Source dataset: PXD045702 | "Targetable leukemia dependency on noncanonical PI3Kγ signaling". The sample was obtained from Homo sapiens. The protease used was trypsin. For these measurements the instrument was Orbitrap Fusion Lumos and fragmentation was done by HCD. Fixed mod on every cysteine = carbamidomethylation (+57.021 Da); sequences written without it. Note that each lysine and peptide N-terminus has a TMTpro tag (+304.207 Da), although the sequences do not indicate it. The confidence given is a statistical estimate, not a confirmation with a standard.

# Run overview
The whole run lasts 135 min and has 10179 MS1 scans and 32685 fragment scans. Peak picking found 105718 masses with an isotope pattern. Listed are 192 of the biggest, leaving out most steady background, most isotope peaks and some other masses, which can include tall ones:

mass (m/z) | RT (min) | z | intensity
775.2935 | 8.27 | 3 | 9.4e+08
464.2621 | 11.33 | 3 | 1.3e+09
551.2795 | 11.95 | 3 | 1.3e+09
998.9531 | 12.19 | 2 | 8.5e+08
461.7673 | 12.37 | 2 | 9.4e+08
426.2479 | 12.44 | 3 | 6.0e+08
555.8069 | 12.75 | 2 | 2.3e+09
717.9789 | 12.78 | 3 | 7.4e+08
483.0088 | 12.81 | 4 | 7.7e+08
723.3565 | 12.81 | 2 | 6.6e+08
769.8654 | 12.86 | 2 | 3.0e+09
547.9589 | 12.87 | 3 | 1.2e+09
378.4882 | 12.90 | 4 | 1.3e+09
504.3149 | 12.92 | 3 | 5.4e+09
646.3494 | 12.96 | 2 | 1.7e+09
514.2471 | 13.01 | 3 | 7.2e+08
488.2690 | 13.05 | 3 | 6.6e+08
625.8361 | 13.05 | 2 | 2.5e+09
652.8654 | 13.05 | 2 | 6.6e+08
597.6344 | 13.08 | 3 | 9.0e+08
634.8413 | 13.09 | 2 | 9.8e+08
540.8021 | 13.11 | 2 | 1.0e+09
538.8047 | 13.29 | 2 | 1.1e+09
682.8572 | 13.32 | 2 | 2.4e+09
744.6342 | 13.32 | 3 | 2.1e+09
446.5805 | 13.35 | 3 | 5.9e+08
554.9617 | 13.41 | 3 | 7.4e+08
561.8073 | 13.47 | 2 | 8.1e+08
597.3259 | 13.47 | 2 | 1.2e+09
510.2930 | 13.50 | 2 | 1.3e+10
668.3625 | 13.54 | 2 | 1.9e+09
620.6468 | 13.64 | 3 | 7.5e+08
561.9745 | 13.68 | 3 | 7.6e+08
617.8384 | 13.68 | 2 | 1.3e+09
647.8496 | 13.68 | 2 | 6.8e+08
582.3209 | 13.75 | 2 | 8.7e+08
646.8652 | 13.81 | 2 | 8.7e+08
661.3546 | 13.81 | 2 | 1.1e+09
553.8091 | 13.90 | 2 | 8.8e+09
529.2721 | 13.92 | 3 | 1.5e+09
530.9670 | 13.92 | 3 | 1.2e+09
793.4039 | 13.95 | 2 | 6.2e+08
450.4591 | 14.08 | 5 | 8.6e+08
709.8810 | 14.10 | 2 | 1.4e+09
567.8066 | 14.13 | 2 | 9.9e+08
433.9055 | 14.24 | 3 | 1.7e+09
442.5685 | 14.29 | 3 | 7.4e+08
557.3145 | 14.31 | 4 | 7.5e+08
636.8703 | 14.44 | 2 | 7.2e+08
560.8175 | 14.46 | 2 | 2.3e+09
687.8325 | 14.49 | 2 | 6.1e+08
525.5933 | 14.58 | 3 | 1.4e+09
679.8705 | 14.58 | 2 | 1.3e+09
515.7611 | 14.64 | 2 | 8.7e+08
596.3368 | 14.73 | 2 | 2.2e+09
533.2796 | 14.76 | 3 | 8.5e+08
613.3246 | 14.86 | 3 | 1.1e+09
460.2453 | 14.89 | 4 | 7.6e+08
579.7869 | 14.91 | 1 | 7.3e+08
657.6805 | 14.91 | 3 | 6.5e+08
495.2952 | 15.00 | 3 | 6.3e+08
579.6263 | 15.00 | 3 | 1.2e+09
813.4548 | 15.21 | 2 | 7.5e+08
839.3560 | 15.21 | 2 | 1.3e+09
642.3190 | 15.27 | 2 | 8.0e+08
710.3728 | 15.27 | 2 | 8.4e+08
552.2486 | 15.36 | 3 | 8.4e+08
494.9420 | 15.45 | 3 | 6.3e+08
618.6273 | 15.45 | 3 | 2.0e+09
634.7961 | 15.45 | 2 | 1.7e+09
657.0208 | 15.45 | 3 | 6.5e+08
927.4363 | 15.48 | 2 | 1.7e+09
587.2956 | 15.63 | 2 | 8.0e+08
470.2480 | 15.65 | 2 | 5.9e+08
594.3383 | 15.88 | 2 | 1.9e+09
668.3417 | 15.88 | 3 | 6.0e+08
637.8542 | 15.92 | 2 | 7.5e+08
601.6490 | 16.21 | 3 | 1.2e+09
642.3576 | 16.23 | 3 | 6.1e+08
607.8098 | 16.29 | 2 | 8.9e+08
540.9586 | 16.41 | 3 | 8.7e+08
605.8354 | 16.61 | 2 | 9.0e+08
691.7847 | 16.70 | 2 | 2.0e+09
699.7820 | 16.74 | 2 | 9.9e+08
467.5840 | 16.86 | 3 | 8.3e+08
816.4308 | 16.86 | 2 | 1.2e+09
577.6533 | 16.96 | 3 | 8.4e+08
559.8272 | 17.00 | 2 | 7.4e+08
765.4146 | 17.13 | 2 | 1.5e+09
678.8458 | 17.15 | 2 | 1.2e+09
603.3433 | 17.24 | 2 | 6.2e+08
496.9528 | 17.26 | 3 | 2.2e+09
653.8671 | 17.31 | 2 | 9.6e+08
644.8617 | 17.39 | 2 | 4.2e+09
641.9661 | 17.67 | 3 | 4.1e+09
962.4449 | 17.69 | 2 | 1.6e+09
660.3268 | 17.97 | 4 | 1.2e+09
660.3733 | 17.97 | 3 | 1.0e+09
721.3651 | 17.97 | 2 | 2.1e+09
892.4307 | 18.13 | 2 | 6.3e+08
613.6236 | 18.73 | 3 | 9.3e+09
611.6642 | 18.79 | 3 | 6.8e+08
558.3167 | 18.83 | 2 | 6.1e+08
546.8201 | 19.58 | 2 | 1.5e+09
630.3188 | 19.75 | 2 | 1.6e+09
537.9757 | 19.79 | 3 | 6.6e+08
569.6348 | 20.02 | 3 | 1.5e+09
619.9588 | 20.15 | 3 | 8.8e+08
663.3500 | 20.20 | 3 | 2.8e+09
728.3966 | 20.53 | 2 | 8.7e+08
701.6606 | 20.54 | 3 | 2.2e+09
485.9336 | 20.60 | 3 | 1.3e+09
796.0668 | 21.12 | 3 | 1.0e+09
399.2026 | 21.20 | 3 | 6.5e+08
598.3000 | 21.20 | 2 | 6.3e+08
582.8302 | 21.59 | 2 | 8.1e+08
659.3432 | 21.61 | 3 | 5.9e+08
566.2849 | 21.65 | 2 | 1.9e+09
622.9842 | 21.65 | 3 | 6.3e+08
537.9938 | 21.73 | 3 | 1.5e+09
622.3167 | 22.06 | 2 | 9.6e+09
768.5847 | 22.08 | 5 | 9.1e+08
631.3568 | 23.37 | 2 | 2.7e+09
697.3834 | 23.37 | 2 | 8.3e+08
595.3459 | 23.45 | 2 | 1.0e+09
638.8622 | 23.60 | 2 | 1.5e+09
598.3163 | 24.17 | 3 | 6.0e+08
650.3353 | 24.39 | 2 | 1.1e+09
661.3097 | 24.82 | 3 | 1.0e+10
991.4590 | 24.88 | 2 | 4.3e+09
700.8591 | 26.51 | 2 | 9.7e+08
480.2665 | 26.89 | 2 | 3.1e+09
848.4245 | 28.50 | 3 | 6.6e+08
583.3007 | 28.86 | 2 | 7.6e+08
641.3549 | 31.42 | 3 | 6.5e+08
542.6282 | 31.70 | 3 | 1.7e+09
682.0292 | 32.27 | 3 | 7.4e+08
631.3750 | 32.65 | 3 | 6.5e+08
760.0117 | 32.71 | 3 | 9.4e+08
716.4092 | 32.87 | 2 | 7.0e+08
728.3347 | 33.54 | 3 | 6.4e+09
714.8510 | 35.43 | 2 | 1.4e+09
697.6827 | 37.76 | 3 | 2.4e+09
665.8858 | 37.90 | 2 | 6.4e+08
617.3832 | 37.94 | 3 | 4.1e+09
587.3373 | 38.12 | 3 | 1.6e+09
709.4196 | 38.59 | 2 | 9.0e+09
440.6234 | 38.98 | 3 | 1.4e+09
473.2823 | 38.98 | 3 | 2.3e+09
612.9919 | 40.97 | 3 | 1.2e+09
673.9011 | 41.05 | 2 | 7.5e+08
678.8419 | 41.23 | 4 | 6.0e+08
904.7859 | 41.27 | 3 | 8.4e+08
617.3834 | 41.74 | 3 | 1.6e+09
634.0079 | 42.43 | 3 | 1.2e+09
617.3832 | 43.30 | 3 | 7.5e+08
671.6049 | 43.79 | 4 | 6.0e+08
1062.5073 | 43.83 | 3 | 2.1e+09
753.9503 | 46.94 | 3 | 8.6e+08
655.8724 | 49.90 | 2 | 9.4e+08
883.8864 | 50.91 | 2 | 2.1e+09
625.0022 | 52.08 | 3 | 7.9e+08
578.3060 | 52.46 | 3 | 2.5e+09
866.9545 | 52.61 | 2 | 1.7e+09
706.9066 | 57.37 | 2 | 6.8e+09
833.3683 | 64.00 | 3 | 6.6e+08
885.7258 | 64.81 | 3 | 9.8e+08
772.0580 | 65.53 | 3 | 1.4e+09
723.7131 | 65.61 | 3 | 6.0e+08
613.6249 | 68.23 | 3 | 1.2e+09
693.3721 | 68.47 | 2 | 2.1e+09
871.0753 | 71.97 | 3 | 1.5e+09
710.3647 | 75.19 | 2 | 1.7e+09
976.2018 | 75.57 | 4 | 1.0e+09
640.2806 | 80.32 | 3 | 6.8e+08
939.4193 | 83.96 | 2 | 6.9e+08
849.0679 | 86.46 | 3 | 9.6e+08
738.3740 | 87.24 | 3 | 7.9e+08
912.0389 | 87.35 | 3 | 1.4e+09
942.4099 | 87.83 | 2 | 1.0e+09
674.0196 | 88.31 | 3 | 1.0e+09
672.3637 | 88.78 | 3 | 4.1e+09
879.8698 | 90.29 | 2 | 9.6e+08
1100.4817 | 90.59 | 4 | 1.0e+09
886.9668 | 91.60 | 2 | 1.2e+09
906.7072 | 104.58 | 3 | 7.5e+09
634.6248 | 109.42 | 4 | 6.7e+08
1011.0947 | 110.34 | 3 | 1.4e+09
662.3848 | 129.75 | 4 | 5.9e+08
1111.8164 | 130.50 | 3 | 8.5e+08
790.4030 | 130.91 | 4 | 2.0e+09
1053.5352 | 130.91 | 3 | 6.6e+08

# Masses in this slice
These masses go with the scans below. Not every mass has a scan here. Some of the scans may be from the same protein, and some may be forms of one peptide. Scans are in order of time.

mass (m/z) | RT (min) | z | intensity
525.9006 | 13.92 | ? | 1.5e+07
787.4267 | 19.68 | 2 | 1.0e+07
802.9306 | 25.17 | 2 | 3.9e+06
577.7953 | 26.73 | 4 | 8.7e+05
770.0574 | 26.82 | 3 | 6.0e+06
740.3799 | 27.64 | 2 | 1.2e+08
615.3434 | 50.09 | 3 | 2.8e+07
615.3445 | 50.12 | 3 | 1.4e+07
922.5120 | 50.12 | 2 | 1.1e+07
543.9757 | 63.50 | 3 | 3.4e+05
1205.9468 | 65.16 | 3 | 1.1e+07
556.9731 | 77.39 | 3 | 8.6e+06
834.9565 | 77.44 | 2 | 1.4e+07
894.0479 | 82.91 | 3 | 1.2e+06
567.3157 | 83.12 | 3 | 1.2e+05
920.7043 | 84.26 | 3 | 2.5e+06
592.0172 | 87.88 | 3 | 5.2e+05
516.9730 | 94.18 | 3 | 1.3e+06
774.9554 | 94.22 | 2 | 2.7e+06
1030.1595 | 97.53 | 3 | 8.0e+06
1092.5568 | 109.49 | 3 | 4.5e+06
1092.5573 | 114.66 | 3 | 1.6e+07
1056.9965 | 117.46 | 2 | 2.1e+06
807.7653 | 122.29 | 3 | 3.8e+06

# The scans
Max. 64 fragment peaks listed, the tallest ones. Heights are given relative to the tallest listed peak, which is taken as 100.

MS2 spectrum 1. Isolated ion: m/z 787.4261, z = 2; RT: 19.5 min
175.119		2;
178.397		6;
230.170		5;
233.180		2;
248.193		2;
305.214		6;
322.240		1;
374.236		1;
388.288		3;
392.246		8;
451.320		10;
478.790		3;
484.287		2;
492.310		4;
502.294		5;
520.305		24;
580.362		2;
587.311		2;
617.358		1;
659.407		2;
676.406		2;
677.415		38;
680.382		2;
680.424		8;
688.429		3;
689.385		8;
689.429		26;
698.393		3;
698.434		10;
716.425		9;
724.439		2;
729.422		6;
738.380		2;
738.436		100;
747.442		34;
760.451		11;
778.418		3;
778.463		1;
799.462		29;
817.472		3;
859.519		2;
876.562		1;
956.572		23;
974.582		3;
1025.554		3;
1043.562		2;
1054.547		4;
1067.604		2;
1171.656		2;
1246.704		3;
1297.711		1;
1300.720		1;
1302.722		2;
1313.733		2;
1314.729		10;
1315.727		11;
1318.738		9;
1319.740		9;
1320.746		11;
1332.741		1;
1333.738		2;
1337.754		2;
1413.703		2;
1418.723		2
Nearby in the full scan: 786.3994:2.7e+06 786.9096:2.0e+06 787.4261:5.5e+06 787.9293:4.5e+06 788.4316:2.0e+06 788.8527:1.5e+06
Annotated peaks: tag ion 305.214, b1 392.246, y1 451.320, y6-H3PO4++ 478.790, a2 492.310, b2-H2O 502.294, b2 520.305, y2 580.362, b3 617.358, y3-H2O 659.407, y3 677.415, a4 688.429, b4 716.425, prec-H3PO4++ 738.436, y4-H3PO4 760.451, prec-H2O++ 778.418, b5-H3PO4 799.462, y5-H3PO4 859.519, y6-H3PO4 956.572, b7-H3PO4 1025.554, y6 1054.547
Top candidate: SQPVT[+79.9663]PEK (high)

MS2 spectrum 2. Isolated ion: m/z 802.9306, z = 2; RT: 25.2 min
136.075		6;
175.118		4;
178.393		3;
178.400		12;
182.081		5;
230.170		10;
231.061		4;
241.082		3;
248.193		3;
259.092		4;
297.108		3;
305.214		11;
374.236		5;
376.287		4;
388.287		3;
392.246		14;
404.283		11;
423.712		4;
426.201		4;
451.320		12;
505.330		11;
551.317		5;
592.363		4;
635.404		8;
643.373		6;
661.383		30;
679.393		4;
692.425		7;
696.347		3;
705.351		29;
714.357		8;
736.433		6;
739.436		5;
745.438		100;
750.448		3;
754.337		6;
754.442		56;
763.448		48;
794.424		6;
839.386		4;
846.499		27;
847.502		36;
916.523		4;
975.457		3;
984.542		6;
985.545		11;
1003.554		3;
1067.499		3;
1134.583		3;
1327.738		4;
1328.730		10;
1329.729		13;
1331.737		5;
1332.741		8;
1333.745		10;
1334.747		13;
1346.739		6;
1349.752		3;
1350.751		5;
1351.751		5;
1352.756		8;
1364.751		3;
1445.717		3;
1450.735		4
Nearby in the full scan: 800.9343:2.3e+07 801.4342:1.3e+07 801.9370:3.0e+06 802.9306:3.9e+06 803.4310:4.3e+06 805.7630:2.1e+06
Annotated peaks: tag ion 305.214, b1 392.246, y1 451.320, b2 505.330, b3 592.363, y3 635.404, b4-H3PO4 661.383, y4 692.425, prec-NH3++ 794.424, y6 846.499, b8 1067.499
Top candidate: SLSS[+79.9663]PGGPSK (high)

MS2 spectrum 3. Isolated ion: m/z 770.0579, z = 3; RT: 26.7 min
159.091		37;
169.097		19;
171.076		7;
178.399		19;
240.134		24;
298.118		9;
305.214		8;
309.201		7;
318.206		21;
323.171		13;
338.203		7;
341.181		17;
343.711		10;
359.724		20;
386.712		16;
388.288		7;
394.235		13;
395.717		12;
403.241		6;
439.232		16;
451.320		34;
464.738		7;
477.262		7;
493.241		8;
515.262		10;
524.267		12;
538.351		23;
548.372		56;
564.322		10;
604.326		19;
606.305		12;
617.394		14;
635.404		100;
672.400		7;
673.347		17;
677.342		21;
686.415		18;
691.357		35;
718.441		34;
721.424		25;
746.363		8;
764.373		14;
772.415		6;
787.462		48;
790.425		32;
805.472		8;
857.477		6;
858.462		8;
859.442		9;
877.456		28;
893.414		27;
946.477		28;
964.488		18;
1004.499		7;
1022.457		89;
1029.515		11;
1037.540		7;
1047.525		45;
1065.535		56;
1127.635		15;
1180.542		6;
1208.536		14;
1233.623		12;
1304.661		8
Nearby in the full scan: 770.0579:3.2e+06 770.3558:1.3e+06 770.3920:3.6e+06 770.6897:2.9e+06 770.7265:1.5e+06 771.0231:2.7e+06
Annotated peaks: PA internal 169.097, PAA internal 240.134, tag ion 305.214, y3-H2O++ 309.201, y3++ 318.206, TPAA internal 341.181, y4-H3PO4++ 359.724, y5-H3PO4++ 403.241, y1 451.320, y2 538.351, b3 604.326, y3-H2O 617.394, y3 635.404, b4-H2O 673.347, b4 691.357, y4-H3PO4 718.441, prec-NH3+++ 764.373, b5-H2O 772.415, b5 790.425, y5-H3PO4 805.472, b6-H2O 859.442, b6 877.456, b7-H2O 946.477, b7 964.488, y6 1004.499, a8 1037.540, b8-H2O 1047.525, b8 1065.535, b10 1233.623, b11 1304.661
Top candidate: PSDSVSSTPAATST[+79.9663]PSK (fairly high)

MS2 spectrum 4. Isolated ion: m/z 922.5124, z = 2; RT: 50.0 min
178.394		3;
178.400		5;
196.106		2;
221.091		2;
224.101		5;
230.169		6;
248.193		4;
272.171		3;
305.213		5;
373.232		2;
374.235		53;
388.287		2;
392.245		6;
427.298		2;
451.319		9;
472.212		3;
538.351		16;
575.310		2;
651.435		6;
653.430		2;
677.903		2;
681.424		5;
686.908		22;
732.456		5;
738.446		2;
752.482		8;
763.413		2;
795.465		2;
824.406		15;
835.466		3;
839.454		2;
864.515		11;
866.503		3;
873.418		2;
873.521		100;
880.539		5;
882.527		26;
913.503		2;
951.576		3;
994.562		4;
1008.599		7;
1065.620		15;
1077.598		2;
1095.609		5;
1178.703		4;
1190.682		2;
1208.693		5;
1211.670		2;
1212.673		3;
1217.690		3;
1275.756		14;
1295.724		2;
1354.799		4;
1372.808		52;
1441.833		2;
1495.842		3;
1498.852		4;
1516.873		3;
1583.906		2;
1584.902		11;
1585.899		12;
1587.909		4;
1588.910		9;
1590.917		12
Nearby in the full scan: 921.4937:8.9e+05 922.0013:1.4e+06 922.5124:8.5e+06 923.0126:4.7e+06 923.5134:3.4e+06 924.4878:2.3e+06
Annotated peaks: tag ion 305.213, y1 451.319, b1 472.212, y2 538.351, y3 651.435, y11-H2O++ 677.903, b4-H3PO4 681.424, y11++ 686.908, b5-H3PO4 738.446, y4 752.482, b6-H3PO4 795.465, b7-H3PO4 866.503, prec-H3PO4++ 873.521, y5 880.539, prec-H2O++ 913.503, y6 951.576, b8-H3PO4 994.562, y7 1008.599, y8 1065.620, b9-H3PO4 1095.609, y9 1178.703, b10-H3PO4 1208.693, y10 1275.756, b11-H3PO4 1295.724, y11-H2O 1354.799, y11 1372.808
Top candidate: S[+79.9663]PPLGGAQTISK (high)

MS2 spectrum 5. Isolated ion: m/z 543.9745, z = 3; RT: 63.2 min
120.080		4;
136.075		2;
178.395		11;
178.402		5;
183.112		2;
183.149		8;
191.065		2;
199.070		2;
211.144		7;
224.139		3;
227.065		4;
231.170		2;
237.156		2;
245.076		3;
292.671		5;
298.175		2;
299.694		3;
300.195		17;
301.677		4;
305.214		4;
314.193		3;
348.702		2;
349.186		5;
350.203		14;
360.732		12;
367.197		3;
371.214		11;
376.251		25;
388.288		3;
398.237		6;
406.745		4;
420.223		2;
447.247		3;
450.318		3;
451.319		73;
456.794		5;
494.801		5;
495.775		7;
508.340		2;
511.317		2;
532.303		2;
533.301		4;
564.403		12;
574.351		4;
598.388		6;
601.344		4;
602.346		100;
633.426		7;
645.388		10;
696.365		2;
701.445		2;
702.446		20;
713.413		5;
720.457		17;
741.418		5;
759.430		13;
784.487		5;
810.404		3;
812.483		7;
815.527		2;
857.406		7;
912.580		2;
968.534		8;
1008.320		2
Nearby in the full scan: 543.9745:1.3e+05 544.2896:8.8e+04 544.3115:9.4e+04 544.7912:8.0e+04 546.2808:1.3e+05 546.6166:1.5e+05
Annotated peaks: PL-CO internal 183.149, PL internal 211.144, PLS internal 298.175, tag ion 305.214, y4-H3PO4++ 360.732, b1 376.251, y1 451.319, prec-H3PO4+++ 511.317, y2 564.403, a3 574.351, b3 602.346, y3-H3PO4 633.426, y4-H3PO4 720.457, a5 784.487, b5 812.483, b7-H3PO4 968.534
Top candidate: APEPLSS[+79.9663]LK (fairly high) or APEPLS[+79.9663]SLK (very low)
The doubt is over which residue is modified.

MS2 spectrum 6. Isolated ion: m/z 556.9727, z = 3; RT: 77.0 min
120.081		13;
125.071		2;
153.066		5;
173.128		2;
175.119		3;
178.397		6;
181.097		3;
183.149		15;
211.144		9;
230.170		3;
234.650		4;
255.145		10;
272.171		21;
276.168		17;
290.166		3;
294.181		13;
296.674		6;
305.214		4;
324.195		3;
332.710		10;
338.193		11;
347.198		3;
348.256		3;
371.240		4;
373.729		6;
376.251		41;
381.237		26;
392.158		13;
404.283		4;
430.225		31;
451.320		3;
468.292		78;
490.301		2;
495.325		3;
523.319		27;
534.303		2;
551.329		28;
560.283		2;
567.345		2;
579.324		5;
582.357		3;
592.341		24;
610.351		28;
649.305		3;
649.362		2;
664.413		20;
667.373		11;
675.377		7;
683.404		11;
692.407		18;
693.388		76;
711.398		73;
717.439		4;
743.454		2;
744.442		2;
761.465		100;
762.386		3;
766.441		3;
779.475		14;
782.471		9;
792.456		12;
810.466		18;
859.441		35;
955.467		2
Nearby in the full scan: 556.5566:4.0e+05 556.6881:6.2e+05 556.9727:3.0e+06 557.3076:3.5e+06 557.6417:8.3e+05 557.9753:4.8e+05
Annotated peaks: imm. F 120.081, y1 175.119, PL-CO internal 183.149, PL internal 211.144, y4++ 234.650, y2-NH3 255.145, y2 272.171, y5-H3PO4++ 276.168, PVP internal 294.181, tag ion 305.214, y6-H3PO4++ 332.710, a1 348.256, y3 371.240, b1 376.251, y7-H3PO4++ 381.237, PLT[+79.9663] internal 392.158, y7++ 430.225, y4 468.292, a2 495.325, b2 523.319, y5-H3PO4 551.329, a3 582.357, b3-H2O 592.341, b3 610.351, y5 649.305, y6-H3PO4 664.413, a4 683.404, b4-H2O 693.388, b4 711.398, y7-H3PO4 761.465, y6 762.386, a5 782.471, b5-H2O 792.456, b5 810.466, y7 859.441
Top candidate: AFSTVPLT[+79.9663]PVPR (high)

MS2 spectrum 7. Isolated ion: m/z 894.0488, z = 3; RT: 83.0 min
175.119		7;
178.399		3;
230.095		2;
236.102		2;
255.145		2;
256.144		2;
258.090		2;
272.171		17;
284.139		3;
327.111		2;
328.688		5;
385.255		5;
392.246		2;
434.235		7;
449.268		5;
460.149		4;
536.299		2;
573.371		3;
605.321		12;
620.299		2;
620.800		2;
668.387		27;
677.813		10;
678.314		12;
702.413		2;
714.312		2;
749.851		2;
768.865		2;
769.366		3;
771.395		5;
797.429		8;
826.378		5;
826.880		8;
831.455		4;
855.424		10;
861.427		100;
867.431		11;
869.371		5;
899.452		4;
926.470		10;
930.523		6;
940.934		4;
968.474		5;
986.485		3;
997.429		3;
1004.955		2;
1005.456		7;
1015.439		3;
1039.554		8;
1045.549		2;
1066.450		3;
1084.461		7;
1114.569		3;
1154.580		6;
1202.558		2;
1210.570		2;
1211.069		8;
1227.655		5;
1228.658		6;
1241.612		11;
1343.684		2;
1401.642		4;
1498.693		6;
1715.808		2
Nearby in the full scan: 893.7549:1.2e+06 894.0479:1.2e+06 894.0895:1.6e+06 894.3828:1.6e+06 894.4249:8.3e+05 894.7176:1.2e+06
Annotated peaks: y1 175.119, y2-NH3 255.145, y2 272.171, y3 385.255, b1 392.246, b2 449.268, PCSD internal 460.149, b3 536.299, b4-H3PO4 605.321, y5 668.387, y12++ 749.851, y6 797.429, b6-H2O 869.371, y7 926.470, b7-H2O 997.429, b7 1015.439, y8 1039.554, b8-H3PO4 1084.461, y9 1154.580, y10 1241.612, y11 1401.642, y12 1498.693
Top candidate: SGSS[+79.9663]PSQS[+79.9663]PCSDLEEPWLPR (medium) or SGSS[+79.9663]PS[+79.9663]QSPCSDLEEPWLPR (very low)
The doubt is over which residue is modified.

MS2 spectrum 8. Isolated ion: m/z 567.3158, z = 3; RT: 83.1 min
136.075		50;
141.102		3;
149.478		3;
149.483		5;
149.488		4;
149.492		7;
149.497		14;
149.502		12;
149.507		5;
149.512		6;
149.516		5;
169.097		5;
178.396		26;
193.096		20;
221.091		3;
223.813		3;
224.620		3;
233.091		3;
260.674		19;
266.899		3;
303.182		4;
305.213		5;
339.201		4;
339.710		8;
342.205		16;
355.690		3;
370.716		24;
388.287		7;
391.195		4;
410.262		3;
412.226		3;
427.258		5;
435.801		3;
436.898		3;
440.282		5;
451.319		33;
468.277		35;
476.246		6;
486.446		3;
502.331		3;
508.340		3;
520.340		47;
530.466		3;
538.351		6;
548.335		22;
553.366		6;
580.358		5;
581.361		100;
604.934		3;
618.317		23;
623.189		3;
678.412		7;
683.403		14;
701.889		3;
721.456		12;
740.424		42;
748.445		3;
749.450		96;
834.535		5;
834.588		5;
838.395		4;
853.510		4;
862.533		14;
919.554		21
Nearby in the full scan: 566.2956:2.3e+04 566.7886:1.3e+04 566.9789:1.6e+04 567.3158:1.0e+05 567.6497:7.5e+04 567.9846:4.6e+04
Annotated peaks: imm. Y 136.075, PA-CO internal 141.102, PA internal 169.097, GY-CO internal 193.096, GY internal 221.091, y2-H3PO4++ 260.674, tag ion 305.213, PALG internal 339.201, y3-H3PO4++ 342.205, y4-H3PO4++ 370.716, y3++ 391.195, y5-H3PO4++ 427.258, a1 440.282, y1 451.319, b1 468.277, y5++ 476.246, y2-H3PO4 520.340, a2 553.366, b2 581.361, y2 618.317, b3 678.412, y3-H3PO4 683.403, a4 721.456, y4-H3PO4 740.424, b4 749.450, a5 834.535, y4 838.395, y5-H3PO4 853.510, b5 862.533, b6 919.554
Top candidate: YLPALGYS[+79.9663]K (high)

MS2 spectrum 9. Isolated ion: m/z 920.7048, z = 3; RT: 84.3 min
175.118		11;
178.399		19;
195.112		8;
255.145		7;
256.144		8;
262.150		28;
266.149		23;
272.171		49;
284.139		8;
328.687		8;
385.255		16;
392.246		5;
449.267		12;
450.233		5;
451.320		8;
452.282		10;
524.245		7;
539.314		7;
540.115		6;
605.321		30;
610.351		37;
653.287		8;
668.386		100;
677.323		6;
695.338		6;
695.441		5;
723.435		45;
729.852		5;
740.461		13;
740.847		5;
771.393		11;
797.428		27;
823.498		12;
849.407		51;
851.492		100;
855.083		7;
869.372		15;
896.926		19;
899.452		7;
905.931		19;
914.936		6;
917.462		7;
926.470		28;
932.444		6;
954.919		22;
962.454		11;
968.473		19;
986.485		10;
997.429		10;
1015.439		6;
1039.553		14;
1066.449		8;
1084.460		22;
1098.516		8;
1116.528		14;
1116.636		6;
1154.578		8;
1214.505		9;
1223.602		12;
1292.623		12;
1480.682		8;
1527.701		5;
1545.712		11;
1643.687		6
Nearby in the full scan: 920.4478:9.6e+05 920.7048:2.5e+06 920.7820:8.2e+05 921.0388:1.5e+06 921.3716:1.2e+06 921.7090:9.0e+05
Annotated peaks: y1 175.118, y2-NH3 255.145, y2 272.171, y3 385.255, b1 392.246, b2 449.267, PCS[+79.9663]D internal 540.115, b4-H3PO4 605.321, y5 668.386, y12-H3PO4++ 740.847, y6 797.428, b6-H2O 869.372, b7-H3PO4 917.462, y7 926.470, b7-H2O 997.429, b7 1015.439, y8 1039.553, b8-H3PO4 1084.460, y9 1154.578, y10-H3PO4 1223.602, y12-H3PO4 1480.682
Top candidate: SGSS[+79.9663]PSQS[+79.9663]PCS[+79.9663]DLEEPWLPR (medium) or SGS[+79.9663]SPSQS[+79.9663]PCS[+79.9663]DLEEPWLPR (very low)
The doubt is over which residue is modified.

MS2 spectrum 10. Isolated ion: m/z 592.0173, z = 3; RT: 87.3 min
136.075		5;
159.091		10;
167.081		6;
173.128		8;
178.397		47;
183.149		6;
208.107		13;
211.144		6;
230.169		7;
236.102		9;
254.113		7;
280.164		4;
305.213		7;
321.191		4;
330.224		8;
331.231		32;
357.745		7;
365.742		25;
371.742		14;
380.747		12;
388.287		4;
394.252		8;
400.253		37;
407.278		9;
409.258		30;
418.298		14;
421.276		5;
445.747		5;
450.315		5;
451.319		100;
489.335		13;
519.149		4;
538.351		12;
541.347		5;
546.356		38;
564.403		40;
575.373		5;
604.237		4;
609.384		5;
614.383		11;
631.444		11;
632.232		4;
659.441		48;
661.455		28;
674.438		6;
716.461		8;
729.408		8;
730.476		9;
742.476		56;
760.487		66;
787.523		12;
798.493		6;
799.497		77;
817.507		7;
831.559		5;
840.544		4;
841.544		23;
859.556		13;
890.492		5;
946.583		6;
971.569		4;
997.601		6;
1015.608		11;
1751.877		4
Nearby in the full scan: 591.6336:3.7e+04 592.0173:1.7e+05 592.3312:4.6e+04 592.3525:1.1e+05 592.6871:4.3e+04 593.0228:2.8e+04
Annotated peaks: PL-CO internal 183.149, PL internal 211.144, tag ion 305.213, y3++ 331.231, y4-H3PO4++ 365.742, y5-H3PO4++ 409.258, b1 418.298, y1 451.319, b2 489.335, b3 546.356, y2 564.403, a4 631.444, b4 659.441, y3 661.455, y4-H3PO4 730.476, b5-H2O 742.476, b5 760.487, y5-H3PO4 817.507, a6 831.559, b6-H2O 841.544, b6 859.556, b7 946.583, b8-H3PO4 1015.608
Top candidate: LAGLTVSS[+79.9663]PLK (high)

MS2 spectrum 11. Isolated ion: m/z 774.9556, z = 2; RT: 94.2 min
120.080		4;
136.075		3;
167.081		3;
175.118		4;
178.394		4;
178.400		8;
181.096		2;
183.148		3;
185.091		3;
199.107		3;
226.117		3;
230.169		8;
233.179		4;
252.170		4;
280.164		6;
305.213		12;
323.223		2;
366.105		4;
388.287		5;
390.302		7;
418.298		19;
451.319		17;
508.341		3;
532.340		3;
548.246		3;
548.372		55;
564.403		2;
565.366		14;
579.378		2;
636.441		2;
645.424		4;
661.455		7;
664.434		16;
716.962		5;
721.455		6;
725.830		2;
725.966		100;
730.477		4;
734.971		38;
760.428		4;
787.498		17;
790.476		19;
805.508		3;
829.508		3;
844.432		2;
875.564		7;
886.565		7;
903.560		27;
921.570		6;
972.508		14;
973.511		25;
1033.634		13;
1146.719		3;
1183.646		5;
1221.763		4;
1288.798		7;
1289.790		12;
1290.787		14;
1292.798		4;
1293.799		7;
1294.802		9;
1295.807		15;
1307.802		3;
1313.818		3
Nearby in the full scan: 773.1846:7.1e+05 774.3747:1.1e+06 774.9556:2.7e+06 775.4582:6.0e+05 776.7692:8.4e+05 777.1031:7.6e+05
Annotated peaks: imm. F 120.080, tag ion 305.213, a1 390.302, b1 418.298, y1 451.319, y2 548.372, b2 565.366, a3 636.441, y3 661.455, b3 664.434, b4 721.455, prec-H3PO4++ 725.966, y4-H3PO4 730.477, y5-H3PO4 787.498, b5-H3PO4 790.476, y6-H3PO4 886.565, b6-H3PO4 903.560, y7-H3PO4 1033.634
Top candidate: LFVGS[+79.9663]IPK (high)

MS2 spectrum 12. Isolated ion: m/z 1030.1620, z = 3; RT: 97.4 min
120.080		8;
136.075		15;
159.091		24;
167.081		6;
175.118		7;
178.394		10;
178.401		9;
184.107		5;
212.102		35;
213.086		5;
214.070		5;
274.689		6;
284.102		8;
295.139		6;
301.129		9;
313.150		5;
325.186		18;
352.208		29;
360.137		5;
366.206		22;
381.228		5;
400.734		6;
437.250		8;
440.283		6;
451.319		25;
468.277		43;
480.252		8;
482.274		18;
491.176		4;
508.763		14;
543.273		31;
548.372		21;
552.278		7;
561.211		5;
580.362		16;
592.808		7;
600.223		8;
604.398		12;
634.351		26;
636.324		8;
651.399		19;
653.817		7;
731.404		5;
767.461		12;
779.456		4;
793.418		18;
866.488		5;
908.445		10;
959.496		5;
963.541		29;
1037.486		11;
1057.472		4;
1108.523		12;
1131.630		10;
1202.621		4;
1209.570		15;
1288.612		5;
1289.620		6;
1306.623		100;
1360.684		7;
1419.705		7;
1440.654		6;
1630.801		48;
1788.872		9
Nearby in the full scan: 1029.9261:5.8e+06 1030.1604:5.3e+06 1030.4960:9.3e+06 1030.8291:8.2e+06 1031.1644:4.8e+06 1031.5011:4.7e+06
Annotated peaks: imm. Y 136.075, y1 175.118, PN-CO internal 184.107, PN internal 212.102, PNL internal 325.186, y3 437.250, a1 440.283, b1 468.277, b3-H3PO4 634.351, y11++ 653.817, b4-H3PO4 731.404, y6 793.418, y7 908.445, b6-H3PO4 959.496, y8 1037.486, b6 1057.472, y9 1108.523, b9-H3PO4 1202.621, y10 1209.570, y11-H2O 1288.612, y11-H2O iso1 1289.620, y11 1306.623, b11-H3PO4 1360.684, y12 1419.705, b11-H2O 1440.654, y14 1630.801, y16 1788.872
Top candidate: YPS[+79.9663]PPMGSVSAPNLPTAEDNLEYVR (high)

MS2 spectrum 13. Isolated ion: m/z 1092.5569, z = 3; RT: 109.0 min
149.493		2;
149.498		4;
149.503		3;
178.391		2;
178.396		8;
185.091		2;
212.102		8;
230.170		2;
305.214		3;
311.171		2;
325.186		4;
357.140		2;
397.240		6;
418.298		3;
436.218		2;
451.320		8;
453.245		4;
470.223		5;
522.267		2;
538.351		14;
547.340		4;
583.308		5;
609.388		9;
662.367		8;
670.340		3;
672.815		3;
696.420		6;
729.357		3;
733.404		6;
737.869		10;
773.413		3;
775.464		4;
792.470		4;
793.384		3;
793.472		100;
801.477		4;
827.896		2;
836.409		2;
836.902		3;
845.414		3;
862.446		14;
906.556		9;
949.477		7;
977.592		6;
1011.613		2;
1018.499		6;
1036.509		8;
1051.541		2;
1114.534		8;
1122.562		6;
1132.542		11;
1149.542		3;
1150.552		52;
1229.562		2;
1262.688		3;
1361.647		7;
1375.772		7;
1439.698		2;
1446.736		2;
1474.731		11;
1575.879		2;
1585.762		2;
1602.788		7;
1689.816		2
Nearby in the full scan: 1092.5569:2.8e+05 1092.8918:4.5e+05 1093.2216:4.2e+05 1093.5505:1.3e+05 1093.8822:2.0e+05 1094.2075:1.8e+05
Annotated peaks: PS internal 185.091, NP internal 212.102, tag ion 305.214, PNL internal 325.186, y5++ 397.240, b1 418.298, y1 451.320, PNLQ internal 453.245, y2 538.351, b2 547.340, y3 609.388, b3 662.367, y4 696.420, b4 733.404, y5-H2O 775.464, y5 793.472, b5 862.446, y6 906.556, b6 949.477, y7 977.592, b7-H2O 1018.499, b7 1036.509, a8 1122.562, b8-H2O 1132.542, b8 1150.552, y10-H3PO4 1262.688, b10 1361.647, y11-H3PO4 1375.772, a11 1446.736, b11 1474.731, y13-H3PO4 1575.879, b12-NH3 1585.762, b12 1602.788, b13 1689.816
Top candidate: LEDAESSNPNLQSLLS[+79.9663]TDALPSASK (medium) or LEDAESSNPNLQSLLST[+79.9663]DALPSASK (very low)
The doubt is over which residue is modified.

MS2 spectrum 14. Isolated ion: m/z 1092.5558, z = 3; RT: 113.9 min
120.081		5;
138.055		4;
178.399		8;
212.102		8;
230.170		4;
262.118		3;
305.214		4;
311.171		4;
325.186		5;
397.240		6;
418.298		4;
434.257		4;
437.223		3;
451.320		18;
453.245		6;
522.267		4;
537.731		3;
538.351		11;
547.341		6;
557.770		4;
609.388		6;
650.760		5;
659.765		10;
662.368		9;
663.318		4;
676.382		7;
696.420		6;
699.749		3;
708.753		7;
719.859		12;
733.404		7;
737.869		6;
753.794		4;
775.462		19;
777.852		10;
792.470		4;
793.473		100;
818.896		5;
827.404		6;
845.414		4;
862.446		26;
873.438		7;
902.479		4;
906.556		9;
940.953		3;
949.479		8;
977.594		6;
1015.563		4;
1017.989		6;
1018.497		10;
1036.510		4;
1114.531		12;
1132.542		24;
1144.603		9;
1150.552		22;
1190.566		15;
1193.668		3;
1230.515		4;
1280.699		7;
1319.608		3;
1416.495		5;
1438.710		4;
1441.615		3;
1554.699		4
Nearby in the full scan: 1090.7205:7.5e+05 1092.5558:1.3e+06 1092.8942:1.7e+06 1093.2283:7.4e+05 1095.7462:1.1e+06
Annotated peaks: NP internal 212.102, tag ion 305.214, PNL internal 325.186, y5++ 397.240, b1 418.298, y1 451.320, PNLQ internal 453.245, y2 538.351, b2 547.341, y3 609.388, b3 662.368, y4 696.420, b4 733.404, y5-H2O 775.462, y5 793.473, b5 862.446, y6 906.556, b6 949.479, y7 977.594, b7-H2O 1018.497, b7 1036.510, b8-H2O 1132.542, b8 1150.552, y9 1193.668, y10 1280.699
Top candidate: LEDAESSNPNLQS[+79.9663]LLSTDALPSASK (medium) or LEDAESS[+79.9663]NPNLQSLLSTDALPSASK (very low) or LEDAESSNPNLQSLLS[+79.9663]TDALPSASK (very low)
The doubt is over which residue is modified.

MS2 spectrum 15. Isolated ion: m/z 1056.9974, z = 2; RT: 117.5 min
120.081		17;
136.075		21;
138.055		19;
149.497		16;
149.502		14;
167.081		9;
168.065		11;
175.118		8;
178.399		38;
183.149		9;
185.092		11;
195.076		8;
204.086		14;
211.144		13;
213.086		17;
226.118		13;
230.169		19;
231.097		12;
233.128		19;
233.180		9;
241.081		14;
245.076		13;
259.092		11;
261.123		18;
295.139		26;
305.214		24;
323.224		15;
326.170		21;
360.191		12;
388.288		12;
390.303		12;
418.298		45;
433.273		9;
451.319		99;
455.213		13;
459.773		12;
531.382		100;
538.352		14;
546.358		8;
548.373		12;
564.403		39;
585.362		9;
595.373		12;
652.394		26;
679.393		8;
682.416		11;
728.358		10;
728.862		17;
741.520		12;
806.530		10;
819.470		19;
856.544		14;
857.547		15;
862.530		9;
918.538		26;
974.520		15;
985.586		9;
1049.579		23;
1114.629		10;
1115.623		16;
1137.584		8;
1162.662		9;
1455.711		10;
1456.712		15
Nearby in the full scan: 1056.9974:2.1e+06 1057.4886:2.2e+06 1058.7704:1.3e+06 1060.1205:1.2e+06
Annotated peaks: no ion series assigned
Top candidate: unknown

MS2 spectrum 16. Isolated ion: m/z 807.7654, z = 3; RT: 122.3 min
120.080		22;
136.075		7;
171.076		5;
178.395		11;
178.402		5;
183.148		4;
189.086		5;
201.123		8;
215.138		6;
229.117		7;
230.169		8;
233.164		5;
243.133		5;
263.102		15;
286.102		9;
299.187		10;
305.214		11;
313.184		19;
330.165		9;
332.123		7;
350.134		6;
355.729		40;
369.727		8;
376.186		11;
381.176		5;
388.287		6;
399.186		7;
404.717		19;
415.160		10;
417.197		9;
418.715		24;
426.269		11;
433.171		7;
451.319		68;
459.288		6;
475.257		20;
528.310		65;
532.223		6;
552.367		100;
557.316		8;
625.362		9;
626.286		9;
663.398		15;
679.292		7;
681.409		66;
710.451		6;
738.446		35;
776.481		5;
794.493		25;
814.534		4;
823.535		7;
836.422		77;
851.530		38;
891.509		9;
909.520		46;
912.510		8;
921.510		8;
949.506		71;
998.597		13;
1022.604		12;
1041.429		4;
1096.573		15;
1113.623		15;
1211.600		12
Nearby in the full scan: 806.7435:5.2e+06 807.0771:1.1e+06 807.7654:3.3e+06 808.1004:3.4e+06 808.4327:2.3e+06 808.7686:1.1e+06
Annotated peaks: imm. F 120.080, ST-H2O internal 171.076, ST internal 189.086, LD-CO internal 201.123, TL internal 215.138, LD internal 229.117, LE internal 243.133, FD internal 263.102, tag ion 305.214, TLD internal 330.165, FDS-H2O internal 332.123, FDS internal 350.134, LFD internal 376.186, DSTL internal 417.197, y1 451.319, b2 459.288, b3-H3PO4 528.310, y2 552.367, b4-H3PO4 625.362, b3 626.286, y3-H2O 663.398, y3 681.409, b5-H3PO4 738.446, y4-H2O 776.481, y4 794.493, b5 836.422, b6-H3PO4 851.530, y5-H2O 891.509, y5 909.520, a6 921.510, b6 949.506, b7-H3PO4 998.597, y6 1022.604, b7 1096.573, b8-H3PO4 1113.623, b8 1211.600
Top candidate: PGS[+79.9663]PLLFDSTLDLETK (high)

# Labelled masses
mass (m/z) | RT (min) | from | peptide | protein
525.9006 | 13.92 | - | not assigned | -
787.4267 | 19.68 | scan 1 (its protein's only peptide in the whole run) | SQPVT[+79.9663]PEK | TERF1 (rests on one peptide)
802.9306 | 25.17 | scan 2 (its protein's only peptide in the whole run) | SLSS[+79.9663]PGGPSK | ASPSCR1 (rests on one peptide)
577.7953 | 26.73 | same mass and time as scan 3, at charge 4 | PSDSVSSTPAATST[+79.9663]PSK | CIZ1
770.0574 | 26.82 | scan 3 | PSDSVSSTPAATST[+79.9663]PSK | CIZ1
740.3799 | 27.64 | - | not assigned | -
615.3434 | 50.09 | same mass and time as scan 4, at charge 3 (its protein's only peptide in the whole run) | S[+79.9663]PPLGGAQTISK | FLI1 (rests on one peptide)
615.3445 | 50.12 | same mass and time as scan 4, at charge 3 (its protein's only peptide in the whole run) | S[+79.9663]PPLGGAQTISK | FLI1 (rests on one peptide)
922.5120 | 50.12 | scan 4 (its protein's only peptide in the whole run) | S[+79.9663]PPLGGAQTISK | FLI1 (rests on one peptide)
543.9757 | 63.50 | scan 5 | APEPLSS[+79.9663]LK (site uncertain) | CNOT3
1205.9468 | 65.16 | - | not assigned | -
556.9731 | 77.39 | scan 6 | AFSTVPLT[+79.9663]PVPR | CIZ1
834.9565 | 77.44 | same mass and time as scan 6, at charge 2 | AFSTVPLT[+79.9663]PVPR | CIZ1
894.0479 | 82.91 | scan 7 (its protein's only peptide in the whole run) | SGSS[+79.9663]PSQS[+79.9663]PCSDLEEPWLPR (site uncertain) | NHSL1 (or a close relative) (rests on one peptide)
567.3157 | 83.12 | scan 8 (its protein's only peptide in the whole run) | YLPALGYS[+79.9663]K | YARS1 (rests on one peptide)
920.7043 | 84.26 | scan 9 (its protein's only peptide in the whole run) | SGSS[+79.9663]PSQS[+79.9663]PCS[+79.9663]DLEEPWLPR (site uncertain) | NHSL1 (or a close relative) (rests on one peptide)
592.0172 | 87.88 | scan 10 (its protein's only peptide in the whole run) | LAGLTVSS[+79.9663]PLK | SSH1 (rests on one peptide)
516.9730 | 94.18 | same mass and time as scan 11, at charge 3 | LFVGS[+79.9663]IPK | HNRNPR (or a close relative)
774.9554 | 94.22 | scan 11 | LFVGS[+79.9663]IPK | HNRNPR (or a close relative)
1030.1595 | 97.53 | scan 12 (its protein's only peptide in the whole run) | YPS[+79.9663]PPMGSVSAPNLPTAEDNLEYVR | CRKL (rests on one peptide)
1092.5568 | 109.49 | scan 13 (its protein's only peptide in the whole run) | LEDAESSNPNLQSLLS[+79.9663]TDALPSASK (site uncertain) | ASF1A (rests on one peptide)
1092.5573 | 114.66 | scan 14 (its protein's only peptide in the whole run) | LEDAESSNPNLQS[+79.9663]LLSTDALPSASK (site uncertain) | ASF1A (rests on one peptide)
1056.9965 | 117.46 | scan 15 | not assigned | -
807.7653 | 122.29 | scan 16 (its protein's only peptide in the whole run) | PGS[+79.9663]PLLFDSTLDLETK | TTF2 (rests on one peptide)

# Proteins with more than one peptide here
- Scans 3 and 6: 2 peptides of Cip1-interacting zinc finger protein (CIZ1, Q9ULV3). These scans cover residues 560-588 of its 898 residues.